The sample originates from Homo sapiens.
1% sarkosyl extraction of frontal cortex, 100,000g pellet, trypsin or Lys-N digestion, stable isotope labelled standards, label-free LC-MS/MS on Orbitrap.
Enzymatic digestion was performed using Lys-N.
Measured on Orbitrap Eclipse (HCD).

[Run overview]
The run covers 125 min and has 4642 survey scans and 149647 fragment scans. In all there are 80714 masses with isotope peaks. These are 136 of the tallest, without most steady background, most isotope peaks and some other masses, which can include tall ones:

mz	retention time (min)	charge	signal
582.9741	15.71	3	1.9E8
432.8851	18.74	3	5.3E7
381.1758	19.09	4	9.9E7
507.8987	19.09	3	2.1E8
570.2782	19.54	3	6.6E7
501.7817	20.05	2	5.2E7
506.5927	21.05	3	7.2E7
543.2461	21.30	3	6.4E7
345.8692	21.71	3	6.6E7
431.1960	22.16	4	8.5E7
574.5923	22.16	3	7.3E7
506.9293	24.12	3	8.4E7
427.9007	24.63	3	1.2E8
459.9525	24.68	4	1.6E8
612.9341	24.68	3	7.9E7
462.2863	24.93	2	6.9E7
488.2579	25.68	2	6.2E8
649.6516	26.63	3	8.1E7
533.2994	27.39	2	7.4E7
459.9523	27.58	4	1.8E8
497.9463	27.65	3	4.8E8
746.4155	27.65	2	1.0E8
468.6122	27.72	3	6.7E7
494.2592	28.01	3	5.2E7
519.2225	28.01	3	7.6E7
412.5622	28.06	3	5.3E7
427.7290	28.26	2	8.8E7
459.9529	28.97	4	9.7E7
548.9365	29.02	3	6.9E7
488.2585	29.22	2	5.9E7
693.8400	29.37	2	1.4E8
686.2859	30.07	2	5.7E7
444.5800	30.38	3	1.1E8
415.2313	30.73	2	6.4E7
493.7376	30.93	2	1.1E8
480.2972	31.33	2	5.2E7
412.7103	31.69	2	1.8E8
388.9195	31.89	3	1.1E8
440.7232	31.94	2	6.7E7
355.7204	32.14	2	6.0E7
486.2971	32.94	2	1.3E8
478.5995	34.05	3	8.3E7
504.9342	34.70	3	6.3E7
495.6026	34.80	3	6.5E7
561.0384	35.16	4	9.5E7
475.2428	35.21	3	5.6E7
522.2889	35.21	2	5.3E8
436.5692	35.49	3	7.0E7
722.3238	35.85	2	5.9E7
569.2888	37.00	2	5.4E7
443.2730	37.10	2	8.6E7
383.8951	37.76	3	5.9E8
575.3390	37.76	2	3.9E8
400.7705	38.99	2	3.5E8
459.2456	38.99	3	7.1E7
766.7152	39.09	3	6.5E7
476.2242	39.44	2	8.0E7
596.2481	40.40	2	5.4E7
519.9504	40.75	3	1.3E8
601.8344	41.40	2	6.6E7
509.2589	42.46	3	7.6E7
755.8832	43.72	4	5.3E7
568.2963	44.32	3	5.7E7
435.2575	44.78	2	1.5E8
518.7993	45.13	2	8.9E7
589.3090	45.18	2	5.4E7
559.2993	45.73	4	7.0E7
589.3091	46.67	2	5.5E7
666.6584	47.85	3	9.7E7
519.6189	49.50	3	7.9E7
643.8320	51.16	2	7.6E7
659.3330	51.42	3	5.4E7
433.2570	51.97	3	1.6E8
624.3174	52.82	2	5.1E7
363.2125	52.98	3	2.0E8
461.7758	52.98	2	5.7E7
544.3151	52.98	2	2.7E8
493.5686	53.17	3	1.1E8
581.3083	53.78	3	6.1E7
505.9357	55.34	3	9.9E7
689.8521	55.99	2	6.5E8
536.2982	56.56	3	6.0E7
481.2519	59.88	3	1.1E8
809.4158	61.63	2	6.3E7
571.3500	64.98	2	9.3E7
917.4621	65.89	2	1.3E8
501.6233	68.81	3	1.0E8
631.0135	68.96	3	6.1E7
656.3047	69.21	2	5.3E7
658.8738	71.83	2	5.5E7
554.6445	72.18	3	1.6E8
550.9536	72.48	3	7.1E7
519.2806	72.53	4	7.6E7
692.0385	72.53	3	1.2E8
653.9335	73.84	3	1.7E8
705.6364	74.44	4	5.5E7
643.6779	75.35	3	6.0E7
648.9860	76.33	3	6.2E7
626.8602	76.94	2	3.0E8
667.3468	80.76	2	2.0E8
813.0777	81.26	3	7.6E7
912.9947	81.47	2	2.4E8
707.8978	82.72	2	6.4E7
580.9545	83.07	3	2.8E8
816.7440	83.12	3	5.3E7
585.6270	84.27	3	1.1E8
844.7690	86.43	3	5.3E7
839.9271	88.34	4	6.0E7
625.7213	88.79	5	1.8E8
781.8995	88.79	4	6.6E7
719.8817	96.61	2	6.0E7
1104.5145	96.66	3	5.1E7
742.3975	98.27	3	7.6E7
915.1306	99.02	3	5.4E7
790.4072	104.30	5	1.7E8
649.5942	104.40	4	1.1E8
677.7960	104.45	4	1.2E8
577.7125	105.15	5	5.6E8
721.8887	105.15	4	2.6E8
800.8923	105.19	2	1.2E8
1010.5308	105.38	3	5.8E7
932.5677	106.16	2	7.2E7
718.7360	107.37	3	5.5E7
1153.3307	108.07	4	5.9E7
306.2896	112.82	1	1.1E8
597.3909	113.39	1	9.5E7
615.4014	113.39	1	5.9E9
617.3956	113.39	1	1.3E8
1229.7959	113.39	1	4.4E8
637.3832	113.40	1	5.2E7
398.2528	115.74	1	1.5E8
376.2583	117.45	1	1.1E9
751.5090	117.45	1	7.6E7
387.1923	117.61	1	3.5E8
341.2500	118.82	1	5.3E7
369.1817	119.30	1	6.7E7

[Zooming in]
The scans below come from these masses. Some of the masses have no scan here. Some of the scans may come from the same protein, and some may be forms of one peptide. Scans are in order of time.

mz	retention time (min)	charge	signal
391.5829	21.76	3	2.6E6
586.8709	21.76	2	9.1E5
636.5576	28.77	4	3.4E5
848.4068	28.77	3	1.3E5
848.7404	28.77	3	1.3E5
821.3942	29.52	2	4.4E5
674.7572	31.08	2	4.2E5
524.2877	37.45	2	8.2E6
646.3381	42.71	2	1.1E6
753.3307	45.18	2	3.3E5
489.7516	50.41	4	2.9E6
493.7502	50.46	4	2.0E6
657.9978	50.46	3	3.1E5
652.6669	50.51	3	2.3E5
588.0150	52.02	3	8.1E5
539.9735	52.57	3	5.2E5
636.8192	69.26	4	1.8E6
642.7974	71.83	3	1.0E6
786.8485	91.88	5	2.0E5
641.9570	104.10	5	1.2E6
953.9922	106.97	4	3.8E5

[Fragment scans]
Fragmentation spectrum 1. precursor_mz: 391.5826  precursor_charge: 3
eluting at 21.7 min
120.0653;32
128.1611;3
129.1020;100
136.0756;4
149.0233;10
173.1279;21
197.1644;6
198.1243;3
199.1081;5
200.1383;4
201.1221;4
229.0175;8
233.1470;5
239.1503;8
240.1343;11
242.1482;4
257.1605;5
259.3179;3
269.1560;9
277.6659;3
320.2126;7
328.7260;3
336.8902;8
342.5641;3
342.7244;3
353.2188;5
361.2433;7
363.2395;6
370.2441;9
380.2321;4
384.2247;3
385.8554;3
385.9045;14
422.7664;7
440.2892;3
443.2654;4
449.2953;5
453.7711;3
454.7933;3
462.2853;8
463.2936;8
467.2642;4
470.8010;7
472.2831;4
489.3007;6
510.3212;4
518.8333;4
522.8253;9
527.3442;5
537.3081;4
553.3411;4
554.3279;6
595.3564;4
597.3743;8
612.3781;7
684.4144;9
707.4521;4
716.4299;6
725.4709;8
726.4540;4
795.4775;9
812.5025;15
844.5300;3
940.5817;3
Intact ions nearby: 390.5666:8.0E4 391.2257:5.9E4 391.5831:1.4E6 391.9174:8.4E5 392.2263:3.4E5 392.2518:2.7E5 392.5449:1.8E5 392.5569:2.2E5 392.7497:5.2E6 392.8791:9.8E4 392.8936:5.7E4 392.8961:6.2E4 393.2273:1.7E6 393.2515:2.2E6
Interpreted peaks: 120.0653 (y1) | 198.1243 (b2-18) | 199.1081 (b2-17) | 233.1470 (y2) | 277.6659 (b5-17(2+)) | 342.7244 (b6(2+)) | 361.2433 (y3) | 370.2441 (IQK internal) | 385.9045 (p-17(3+)) | 422.7664 (y7(2+)) | 440.2892 (b4-17) | 462.2853 (b8-17(2+)) | 470.8010 (b8(2+)) | 472.2831 (y4-17) | 489.3007 (y4) | 518.8333 (b9-17(2+)) | 522.8253 (y9(2+)) | 527.3442 (b9(2+)) | 553.3411 (b5-18) | 554.3279 (b5-17) | 716.4299 (y6) | 795.4775 (b7-17) | 812.5025 (b7) | 844.5300 (y7) | 940.5817 (b8)
Putative peptide: KSIKNIQKIT
Probability correct: 99%

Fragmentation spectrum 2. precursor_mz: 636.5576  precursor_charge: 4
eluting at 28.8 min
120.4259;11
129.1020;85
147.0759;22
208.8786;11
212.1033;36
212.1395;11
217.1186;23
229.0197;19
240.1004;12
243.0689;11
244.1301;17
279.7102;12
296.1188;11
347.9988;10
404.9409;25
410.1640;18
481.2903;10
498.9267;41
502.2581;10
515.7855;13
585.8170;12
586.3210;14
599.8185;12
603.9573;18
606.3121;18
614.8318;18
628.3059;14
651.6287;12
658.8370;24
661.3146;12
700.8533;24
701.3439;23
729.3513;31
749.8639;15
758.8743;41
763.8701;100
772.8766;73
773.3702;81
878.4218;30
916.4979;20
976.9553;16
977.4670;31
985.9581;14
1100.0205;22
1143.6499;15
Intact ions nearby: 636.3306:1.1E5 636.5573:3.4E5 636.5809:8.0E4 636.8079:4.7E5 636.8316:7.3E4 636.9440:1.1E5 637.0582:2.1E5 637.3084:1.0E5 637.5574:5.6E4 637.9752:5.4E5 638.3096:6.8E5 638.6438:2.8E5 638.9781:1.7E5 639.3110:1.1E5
Interpreted peaks: 217.1186 (y2) | 244.1301 (GSV internal) | 599.8185 (b10(2+)) | 700.8533 (b12(2+)) | 729.3513 (b13(2+)) | 763.8701 (b14-18(2+)) | 772.8766 (b14(2+)) | 878.4218 (b16(2+)) | 976.9553 (b19-18(2+)) | 977.4670 (b19-17(2+)) | 985.9581 (b19(2+)) | 1100.0205 (b21(2+))
Putative peptide: KRANRTEENVSDGSPNAGSVEQTP
Probability correct: 90%

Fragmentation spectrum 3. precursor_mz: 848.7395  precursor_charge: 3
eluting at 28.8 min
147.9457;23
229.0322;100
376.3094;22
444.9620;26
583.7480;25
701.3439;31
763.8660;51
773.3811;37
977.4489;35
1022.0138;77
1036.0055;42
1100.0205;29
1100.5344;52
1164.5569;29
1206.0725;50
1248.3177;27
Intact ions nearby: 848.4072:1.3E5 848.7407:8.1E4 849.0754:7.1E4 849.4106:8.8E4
Interpreted peaks: 701.3439 (b12(2+)) | 773.3811 (b14(2+)) | 977.4489 (b19-18(2+)) | 1036.0055 (b20(2+)) | 1100.5344 (b9) | 1164.5569 (b22(2+)) | 1206.0725 (b23-18(2+))
Putative peptide: KRAN(deam)RTEENVSDGSPNAGSVEQTP
Probability correct: 30%
Could also be: KRANRTEEN(deam)VSDGSPNAGSVEQTP (confidence 25%); anything else (confidence 45%)

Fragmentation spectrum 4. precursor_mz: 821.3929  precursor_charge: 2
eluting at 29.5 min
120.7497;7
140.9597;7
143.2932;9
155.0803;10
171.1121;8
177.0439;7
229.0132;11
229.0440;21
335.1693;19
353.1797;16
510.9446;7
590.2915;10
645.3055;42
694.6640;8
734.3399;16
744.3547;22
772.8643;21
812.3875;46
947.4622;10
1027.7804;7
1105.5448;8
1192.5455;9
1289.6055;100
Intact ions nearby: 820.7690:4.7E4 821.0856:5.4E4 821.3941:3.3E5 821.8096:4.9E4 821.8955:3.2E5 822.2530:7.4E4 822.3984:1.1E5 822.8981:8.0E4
Interpreted peaks: 155.0803 (b2) | 335.1693 (b4-18) | 353.1797 (b4) | 590.2915 (y6) | 645.3055 (y14(2+)) | 734.3399 (y8) | 744.3547 (y16(2+)) | 772.8643 (y17(2+)) | 812.3875 (p-18(2+)) | 947.4622 (y10) | 1192.5455 (y13) | 1289.6055 (y14)
Putative peptide: PGPTPSGTNVGSSGRSPS
Probability correct: 90%

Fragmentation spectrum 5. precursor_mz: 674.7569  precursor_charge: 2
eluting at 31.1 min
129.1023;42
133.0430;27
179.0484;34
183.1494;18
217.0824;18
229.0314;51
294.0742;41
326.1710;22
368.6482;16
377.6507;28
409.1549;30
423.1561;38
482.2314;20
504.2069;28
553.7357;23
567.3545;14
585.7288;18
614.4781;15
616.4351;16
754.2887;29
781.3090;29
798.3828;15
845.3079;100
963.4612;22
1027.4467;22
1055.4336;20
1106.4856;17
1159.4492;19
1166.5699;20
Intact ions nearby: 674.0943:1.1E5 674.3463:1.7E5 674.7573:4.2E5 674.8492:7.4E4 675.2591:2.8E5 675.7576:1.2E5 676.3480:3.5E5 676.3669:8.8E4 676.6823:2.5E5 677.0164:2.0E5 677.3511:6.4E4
Interpreted peaks: 133.0430 (Imm-C(cam)) | 179.0484 (y1) | 294.0742 (y2) | 326.1710 (PLD internal) | 423.1561 (b6(2+)) | 504.2069 (y4) | 585.7288 (b9(2+)) | 845.3079 (b6) | 1027.4467 (a8) | 1055.4336 (b8) | 1159.4492 (y9)
Putative peptide: (ac)-M(ox)HRDSC(cam)PLDC(cam)
Probability correct: 90%

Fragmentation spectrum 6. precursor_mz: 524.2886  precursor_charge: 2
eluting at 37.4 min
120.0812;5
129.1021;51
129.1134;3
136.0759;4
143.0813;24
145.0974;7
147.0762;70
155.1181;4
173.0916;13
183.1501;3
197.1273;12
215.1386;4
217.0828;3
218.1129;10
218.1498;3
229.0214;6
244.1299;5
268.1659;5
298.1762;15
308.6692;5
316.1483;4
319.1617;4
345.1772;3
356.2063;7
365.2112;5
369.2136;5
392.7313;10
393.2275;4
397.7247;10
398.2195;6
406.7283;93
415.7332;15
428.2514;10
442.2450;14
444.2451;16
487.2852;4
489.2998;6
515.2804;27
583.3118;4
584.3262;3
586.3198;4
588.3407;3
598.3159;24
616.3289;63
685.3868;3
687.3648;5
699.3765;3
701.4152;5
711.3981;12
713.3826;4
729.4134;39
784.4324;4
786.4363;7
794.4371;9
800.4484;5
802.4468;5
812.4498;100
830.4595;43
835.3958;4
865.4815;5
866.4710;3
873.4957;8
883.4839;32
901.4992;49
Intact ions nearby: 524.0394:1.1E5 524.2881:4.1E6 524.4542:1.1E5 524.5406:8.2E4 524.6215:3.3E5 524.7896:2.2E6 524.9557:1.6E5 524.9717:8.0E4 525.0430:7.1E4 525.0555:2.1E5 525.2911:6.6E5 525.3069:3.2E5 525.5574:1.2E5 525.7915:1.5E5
Interpreted peaks: 143.0813 (AA internal) | 145.0974 (AT-28 internal) | 147.0762 (y2) | 173.0916 (AT internal) | 197.1273 (TL-18 internal) | 215.1386 (TL internal) | 217.0828 (SE internal) | 218.1129 (y3) | 244.1299 (TAA internal) | 308.6692 (b6(2+)) | 316.1483 (SEV internal) | 319.1617 (y4) | 345.1772 (b3) | 356.2063 (b7-18(2+)) | 365.2112 (b7(2+)) | 406.7283 (b8-18(2+)) | 415.7332 (b8(2+)) | 442.2450 (b9-18(2+)) | 444.2451 (b4) | 487.2852 (a5) | 515.2804 (b5) | 586.3198 (y7-18) | 598.3159 (b6-18) | 616.3289 (b6) | 685.3868 (y8-18) | 701.4152 (a7) | 711.3981 (b7-18) | 729.4134 (b7) | 812.4498 (b8-18) | 830.4595 (b8) | 883.4839 (b9-18) | 901.4992 (b9)
Putative peptide: KSEVATLTAAG
Probability correct: 99%

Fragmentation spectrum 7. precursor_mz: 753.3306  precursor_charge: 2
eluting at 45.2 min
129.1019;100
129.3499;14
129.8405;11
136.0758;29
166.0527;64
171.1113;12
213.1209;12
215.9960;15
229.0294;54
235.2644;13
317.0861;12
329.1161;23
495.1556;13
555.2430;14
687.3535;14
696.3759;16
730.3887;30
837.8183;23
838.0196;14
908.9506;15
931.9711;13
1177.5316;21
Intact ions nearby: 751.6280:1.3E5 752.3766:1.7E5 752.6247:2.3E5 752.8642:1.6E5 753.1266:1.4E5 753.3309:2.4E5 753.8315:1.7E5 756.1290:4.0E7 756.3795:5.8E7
Interpreted peaks: 136.0758 (Imm-Y) | 166.0527 (y1) | 329.1161 (y2) | 1177.5316 (b10)
Putative peptide: KLTNSQNFDEYM(ox)
Probability correct: 60%
Could also be: anything else (confidence 40%)

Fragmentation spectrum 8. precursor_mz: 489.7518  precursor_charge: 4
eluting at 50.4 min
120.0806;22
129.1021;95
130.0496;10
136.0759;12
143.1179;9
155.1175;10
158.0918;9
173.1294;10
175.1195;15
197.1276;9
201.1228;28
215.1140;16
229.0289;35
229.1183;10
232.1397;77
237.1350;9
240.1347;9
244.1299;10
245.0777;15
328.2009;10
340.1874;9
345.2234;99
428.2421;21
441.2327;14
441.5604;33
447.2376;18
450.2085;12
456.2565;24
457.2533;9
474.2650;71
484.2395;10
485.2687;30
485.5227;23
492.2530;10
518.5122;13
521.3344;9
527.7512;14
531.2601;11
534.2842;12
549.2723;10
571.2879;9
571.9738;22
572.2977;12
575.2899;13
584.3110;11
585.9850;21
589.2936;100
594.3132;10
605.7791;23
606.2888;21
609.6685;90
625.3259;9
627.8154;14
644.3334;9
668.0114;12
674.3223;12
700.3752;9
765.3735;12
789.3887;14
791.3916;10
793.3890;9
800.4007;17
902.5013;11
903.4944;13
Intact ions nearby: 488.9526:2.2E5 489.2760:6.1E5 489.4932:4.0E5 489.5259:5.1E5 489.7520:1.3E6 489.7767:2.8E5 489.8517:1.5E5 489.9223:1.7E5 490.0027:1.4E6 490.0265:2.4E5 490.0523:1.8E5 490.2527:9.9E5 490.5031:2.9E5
Interpreted peaks: 158.0918 (y1-17) | 173.1294 (LS-28 internal) | 175.1195 (y1) | 201.1228 (LS internal) | 215.1140 (y2-17) | 229.1183 (EV internal) | 232.1397 (y2) | 240.1347 (b2-18) | 245.0777 (DE internal) | 328.2009 (y3-17) | 340.1874 (b3-17) | 345.2234 (y3) | 428.2421 (b4) | 456.2565 (y4-18) | 474.2650 (y4) | 527.7512 (b9(2+)) | 571.2879 (y5-18) | 575.2899 (b10-18(2+)) | 589.2936 (y5) | 627.8154 (b11(2+)) | 674.3223 (b6) | 791.3916 (y14-18(2+)) | 800.4007 (y14(2+)) | 902.5013 (y8)
Putative peptide: KEVAMDDHKLSLDELGR
Probability correct: 99%

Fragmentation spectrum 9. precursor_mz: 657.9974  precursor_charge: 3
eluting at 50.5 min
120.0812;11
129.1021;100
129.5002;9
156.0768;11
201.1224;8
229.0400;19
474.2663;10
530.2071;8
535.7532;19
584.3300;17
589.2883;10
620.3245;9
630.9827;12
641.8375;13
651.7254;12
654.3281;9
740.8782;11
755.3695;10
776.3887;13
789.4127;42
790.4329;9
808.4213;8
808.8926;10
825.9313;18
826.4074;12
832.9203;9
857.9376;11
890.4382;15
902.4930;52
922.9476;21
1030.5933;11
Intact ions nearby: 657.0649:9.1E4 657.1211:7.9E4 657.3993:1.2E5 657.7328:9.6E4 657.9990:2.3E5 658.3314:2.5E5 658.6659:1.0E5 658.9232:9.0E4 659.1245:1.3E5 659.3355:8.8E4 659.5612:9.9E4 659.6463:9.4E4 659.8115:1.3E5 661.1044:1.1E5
Against scan 8, this peptide measures about 15.99 Da heavier. Recurring here: scan 8's y4, y5 and y8. Shifted by that mass, divided by the ion's charge: that scan's b9(2+) to 535.7532.
Interpreted peaks: 474.2663 (y4) | 535.7532 (b9(2+)) | 584.3300 (y10(2+)) | 589.2883 (y5) | 641.8375 (y11(2+)) | 789.4127 (y7) | 825.9313 (y15-64(2+)) | 857.9376 (y15(2+)) | 890.4382 (b16-18(2+)) | 902.4930 (y8) | 1030.5933 (y9)
Putative peptide: KEVAM(ox)DDHKLSLDELGR
Probability correct: 99%

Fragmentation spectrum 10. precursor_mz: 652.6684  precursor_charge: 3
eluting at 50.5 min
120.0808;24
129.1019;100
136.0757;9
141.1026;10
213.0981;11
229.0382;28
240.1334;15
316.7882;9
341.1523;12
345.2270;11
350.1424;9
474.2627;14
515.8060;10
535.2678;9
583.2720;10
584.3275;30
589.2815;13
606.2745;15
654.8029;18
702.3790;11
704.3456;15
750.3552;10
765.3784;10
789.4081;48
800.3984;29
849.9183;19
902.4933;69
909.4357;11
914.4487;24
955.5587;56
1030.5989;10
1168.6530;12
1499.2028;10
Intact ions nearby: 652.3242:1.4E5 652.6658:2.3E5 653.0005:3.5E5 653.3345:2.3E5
The same neutral mass as scan 8, at another charge and at about the same time. Recurring here: that scan's y3, y4, y8 and y14(2+).
Interpreted peaks: 240.1334 (b2-18) | 345.2270 (y3) | 474.2627 (y4) | 515.8060 (y9(2+)) | 584.3275 (y10(2+)) | 702.3790 (y6) | 789.4081 (y7) | 800.3984 (y14(2+)) | 849.9183 (y15(2+)) | 902.4933 (y8) | 914.4487 (y16(2+)) | 1030.5989 (y9)
Putative peptide: KEVAMDDHKLSLDELGR
Probability correct: 99%

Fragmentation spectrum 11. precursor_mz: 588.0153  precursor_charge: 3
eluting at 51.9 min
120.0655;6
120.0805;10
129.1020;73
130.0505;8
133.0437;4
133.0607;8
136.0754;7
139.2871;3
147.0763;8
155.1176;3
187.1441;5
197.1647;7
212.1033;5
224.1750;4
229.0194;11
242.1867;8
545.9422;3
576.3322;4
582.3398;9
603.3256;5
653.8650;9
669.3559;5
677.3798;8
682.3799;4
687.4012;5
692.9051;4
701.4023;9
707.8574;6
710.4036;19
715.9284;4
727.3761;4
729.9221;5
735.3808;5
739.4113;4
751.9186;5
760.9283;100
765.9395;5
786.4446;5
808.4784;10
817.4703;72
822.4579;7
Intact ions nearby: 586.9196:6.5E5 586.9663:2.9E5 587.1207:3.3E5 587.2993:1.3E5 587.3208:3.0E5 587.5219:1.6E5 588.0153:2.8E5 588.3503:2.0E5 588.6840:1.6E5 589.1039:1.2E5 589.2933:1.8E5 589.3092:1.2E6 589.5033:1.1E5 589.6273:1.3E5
Interpreted peaks: 120.0655 (y1) | 120.0805 (Imm-F) | 224.1750 (b2-18) | 242.1867 (b2) | 582.3398 (p-17(3+)) | 653.8650 (y11(2+)) | 701.4023 (y12-18(2+)) | 710.4036 (y12(2+)) | 751.9186 (y13-18(2+)) | 760.9283 (y13(2+)) | 808.4784 (y14-18(2+)) | 817.4703 (y14(2+))
Putative peptide: KLTLTFNRTRQAVIT
Probability correct: 99%

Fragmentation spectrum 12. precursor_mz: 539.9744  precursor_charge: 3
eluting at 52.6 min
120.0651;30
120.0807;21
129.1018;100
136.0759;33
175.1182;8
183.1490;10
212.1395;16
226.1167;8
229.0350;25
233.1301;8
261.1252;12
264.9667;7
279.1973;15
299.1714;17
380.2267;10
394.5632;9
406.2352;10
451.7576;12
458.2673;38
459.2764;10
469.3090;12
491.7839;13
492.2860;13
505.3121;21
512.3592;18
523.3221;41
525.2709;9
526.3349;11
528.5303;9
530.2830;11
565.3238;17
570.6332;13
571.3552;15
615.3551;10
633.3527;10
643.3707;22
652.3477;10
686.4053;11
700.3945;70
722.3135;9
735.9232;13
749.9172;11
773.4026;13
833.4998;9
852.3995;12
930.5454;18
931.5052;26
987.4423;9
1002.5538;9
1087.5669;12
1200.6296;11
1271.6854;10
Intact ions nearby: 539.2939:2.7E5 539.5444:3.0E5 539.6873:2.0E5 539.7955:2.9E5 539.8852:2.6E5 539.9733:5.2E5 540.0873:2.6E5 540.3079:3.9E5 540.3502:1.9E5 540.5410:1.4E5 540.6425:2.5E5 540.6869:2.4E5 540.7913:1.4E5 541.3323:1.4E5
Interpreted peaks: 120.0651 (y1) | 120.0807 (Imm-F) | 469.3090 (b5) | 492.2860 (b10-18(2+)) | 526.3349 (b6) | 565.3238 (b11(2+)) | 643.3707 (b13(2+)) | 700.3945 (b14(2+)) | 749.9172 (b15(2+))
Putative peptide: KALGVGFATRQVGNVT
Probability correct: 90%

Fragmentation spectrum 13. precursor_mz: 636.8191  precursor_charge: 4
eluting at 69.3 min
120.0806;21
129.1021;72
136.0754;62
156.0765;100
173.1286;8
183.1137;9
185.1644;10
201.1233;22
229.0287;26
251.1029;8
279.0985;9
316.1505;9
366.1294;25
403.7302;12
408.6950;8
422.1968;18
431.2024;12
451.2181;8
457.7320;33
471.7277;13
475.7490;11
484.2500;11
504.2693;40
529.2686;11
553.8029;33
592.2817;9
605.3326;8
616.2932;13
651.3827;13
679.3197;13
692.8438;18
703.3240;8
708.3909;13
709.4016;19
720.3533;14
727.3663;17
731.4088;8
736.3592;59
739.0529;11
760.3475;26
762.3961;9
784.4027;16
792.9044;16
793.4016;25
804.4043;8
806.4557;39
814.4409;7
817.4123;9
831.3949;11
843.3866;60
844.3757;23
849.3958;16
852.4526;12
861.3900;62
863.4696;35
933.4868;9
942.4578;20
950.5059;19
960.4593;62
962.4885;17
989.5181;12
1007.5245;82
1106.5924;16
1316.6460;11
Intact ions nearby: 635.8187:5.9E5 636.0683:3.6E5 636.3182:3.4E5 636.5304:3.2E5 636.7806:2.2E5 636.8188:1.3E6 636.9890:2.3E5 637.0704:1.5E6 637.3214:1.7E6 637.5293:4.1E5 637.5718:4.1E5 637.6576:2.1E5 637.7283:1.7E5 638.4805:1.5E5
Interpreted peaks: 136.0754 (Imm-Y) | 156.0765 (y1) | 422.1968 (b7-18(2+)) | 431.2024 (b7(2+)) | 471.7277 (b8-18(2+)) | 709.4016 (y7) | 784.4027 (y14-17(2+)) | 792.9044 (y14(2+)) | 793.4016 (y14(2+)+i) | 843.3866 (b7-18) | 844.3757 (b7-17) | 861.3900 (b7) | 942.4578 (b8-18) | 960.4593 (b8) | 1316.6460 (b11)
Putative peptide: KEVPYEDVENLIYENVAAIQAH
Probability correct: 60%
Could also be: anything else (confidence 40%)

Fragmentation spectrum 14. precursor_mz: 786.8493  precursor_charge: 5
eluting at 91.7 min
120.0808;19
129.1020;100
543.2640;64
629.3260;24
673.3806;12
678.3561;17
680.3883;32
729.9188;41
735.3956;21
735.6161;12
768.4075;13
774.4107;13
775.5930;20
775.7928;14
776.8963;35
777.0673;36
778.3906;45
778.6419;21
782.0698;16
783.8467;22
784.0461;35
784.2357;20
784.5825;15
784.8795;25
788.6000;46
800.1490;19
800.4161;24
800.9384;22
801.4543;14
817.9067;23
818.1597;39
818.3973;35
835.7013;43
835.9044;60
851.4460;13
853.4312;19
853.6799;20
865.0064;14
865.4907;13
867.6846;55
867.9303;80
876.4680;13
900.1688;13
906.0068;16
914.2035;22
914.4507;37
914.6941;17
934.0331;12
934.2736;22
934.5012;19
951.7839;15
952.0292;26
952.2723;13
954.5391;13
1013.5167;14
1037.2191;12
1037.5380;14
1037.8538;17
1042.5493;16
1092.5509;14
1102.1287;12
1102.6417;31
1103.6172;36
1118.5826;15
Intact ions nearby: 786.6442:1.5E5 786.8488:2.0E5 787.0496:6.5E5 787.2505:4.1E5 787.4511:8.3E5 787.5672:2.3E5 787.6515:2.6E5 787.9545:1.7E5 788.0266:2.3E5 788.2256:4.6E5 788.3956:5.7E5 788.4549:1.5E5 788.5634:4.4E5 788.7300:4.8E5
Interpreted peaks: 120.0808 (Imm-F) | 954.5391 (b19-18(2+)) | 1102.1287 (y20(2+))
Putative peptide: KALGVGFATRQVGNVTKPTVIISQEGDKVVIRTLSTF
Probability correct: 60%
Could also be: anything else (confidence 40%)

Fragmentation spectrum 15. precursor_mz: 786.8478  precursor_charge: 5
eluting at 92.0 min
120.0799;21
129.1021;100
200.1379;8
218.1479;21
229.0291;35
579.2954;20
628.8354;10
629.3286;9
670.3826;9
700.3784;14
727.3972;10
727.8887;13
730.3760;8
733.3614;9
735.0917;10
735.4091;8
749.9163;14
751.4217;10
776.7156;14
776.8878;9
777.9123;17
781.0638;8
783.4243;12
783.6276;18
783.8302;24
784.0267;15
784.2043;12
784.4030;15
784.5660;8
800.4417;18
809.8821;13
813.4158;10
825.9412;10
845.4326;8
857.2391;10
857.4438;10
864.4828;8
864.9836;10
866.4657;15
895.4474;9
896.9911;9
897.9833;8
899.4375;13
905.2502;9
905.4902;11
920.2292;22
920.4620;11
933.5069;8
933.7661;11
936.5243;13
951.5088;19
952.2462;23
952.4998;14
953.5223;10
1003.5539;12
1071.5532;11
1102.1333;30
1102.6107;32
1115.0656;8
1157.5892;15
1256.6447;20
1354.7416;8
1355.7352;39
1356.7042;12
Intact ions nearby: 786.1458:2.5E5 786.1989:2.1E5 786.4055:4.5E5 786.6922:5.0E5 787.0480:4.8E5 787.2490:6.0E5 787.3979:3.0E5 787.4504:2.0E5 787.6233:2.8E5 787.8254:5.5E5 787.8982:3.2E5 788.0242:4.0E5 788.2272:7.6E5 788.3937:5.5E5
Interpreted peaks: 120.0799 (Imm-F) | 200.1379 (b2) | 700.3784 (b14(2+)) | 727.3972 (b8-17) | 735.0917 (y20(3+)) | 749.9163 (b15(2+)) | 783.4243 (p-17(5+)) | 783.6276 (p-17(5+)+i) | 783.8302 (p-17(5+)+2i) | 784.0267 (p-17(5+)+3i) | 800.4417 (b16(2+)) | 864.4828 (b17(2+)) | 864.9836 (b17(2+)+i) | 896.9911 (y16(2+)) | 936.5243 (y8) | 953.5223 (y17(2+)) | 1102.1333 (y20(2+))
Putative peptide: KALGVGFATRQVGNVTKPTVIISQEGDKVVIRTLSTF
Probability correct: 60%
Could also be: anything else (confidence 40%)

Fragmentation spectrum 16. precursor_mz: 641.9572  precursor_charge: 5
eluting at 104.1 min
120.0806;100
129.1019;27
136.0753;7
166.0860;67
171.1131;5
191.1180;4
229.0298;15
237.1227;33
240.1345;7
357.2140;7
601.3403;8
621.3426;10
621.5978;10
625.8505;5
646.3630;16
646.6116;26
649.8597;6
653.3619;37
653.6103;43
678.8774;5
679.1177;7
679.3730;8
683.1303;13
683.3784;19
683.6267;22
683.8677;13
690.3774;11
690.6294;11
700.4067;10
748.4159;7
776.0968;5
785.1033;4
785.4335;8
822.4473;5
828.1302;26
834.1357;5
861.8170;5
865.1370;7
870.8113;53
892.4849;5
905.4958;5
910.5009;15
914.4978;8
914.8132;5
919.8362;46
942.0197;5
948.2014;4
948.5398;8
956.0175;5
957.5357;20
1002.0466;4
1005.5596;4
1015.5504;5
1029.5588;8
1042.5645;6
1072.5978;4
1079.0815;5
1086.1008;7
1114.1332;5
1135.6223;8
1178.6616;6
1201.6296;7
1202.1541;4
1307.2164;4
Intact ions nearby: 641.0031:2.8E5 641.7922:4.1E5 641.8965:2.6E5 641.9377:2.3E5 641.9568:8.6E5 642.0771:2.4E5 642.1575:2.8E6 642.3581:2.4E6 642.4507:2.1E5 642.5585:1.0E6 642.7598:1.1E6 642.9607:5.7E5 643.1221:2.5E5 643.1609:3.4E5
Interpreted peaks: 120.0806 (Imm-F) | 136.0753 (Imm-Y) | 166.0860 (y1) | 171.1131 (GI internal) | 237.1227 (y2) | 240.1345 (b2-18) | 357.2140 (b3) | 601.3403 (b5) | 679.3730 (y17(3+)) | 683.3784 (b6-17) | 700.4067 (b6) | 828.1302 (b22(3+)) | 870.8113 (b23(3+)) | 910.5009 (b9-17) | 919.8362 (b24(3+)) | 957.5357 (b25(3+)) | 1042.5645 (b10)
Putative peptide: KEVMLVGIGDKIRGILYRTHSDQFLVAF
Probability correct: 90%

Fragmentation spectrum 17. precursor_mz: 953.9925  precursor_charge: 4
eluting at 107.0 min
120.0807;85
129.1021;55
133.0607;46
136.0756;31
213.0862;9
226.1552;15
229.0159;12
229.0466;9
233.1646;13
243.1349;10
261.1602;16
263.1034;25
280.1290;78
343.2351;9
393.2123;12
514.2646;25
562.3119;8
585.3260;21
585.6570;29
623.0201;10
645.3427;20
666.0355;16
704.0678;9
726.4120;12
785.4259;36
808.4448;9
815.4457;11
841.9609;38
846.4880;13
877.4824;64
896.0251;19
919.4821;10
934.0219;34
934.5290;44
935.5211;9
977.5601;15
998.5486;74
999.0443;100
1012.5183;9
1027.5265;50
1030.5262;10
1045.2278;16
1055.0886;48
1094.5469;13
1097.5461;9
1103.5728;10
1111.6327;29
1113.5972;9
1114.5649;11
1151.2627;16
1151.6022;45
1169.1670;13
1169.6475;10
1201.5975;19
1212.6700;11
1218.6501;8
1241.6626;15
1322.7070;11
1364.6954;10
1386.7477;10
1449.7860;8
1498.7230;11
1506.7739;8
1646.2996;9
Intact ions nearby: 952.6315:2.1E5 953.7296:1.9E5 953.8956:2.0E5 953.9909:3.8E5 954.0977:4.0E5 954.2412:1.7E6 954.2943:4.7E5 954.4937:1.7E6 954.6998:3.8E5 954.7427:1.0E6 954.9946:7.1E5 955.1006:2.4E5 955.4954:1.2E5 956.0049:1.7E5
Interpreted peaks: 120.0807 (Imm-F) | 133.0607 (y1) | 136.0756 (Imm-Y) | 226.1552 (KP internal) | 233.1646 (IF-28 internal) | 243.1349 (LE internal) | 261.1602 (IF internal) | 263.1034 (y2-17) | 280.1290 (y2) | 393.2123 (y3) | 562.3119 (b10-17(2+)) | 585.3260 (b17(3+)) | 585.6570 (b17(3+)+i) | 623.0201 (b18(3+)) | 666.0355 (b19(3+)) | 785.4259 (b15(2+)) | 808.4448 (b23(3+)) | 841.9609 (b16(2+)) | 877.4824 (b17(2+)) | 934.0219 (b18(2+)) | 934.5290 (b18(2+)+i) | 998.5486 (b19(2+)) | 999.0443 (b19(2+)+i) | 1055.0886 (b20(2+)) | 1111.6327 (b21(2+)) | 1386.7477 (b26(2+))
Putative peptide: KEVGRKPPTFGDASVIALELLNSGYEFDEGSIIFN
Probability correct: 90%

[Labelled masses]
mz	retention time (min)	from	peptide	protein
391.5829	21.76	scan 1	KSIKNIQKIT	ATP5F1C
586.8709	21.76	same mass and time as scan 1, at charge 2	KSIKNIQKIT	ATP5F1C
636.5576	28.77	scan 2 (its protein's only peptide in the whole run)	KRANRTEENVSDGSPNAGSVEQTP	CDKN1B (rests on one peptide)
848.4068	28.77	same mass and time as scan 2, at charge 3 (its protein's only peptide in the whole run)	KRANRTEENVSDGSPNAGSVEQTP	CDKN1B (rests on one peptide)
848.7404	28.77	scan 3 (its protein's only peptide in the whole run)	KRAN(deam)RTEENVSDGSPNAGSVEQTP (only a guess)	CDKN1B, if the peptide is right (rests on one peptide)
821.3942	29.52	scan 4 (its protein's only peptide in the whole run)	PGPTPSGTNVGSSGRSPS	SEC61B (rests on one peptide)
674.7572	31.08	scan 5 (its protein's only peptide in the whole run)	(ac)-M(ox)HRDSC(cam)PLDC(cam)	SRSF3 (rests on one peptide)
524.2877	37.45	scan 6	KSEVATLTAAG	ATP5F1C
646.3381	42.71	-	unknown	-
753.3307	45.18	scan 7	KLTNSQNFDEYM(ox) (uncertain)	FABP7, if the peptide is right
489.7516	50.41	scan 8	KEVAMDDHKLSLDELGR	ATP1A2
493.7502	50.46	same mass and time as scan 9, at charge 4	KEVAM(ox)DDHKLSLDELGR	ATP1A2
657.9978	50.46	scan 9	KEVAM(ox)DDHKLSLDELGR	ATP1A2
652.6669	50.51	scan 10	KEVAMDDHKLSLDELGR	ATP1A2
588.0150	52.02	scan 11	KLTLTFNRTRQAVIT	ATP5F1C
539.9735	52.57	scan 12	KALGVGFATRQVGNVT	FABP7
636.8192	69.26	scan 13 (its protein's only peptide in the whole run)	KEVPYEDVENLIYENVAAIQAH (uncertain)	PTPRH, if the peptide is right (rests on one peptide)
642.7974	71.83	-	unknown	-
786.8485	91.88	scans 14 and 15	KALGVGFATRQVGNVTKPTVIISQEGDKVVIRTLSTF (uncertain)	FABP7, if the peptide is right
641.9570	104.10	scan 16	KEVMLVGIGDKIRGILYRTHSDQFLVAF	ATP5F1C
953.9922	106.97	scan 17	KEVGRKPPTFGDASVIALELLNSGYEFDEGSIIFN	ATP5F1C

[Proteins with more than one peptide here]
- Scans 1, 6, 11, 16 and 17: 5 peptides of ATP synthase F(1) complex subunit gamma, mitochondrial (ATP5F1C, P36542). These scans cover residues 36-45, 115-188 and 270-284 of its 298 residues.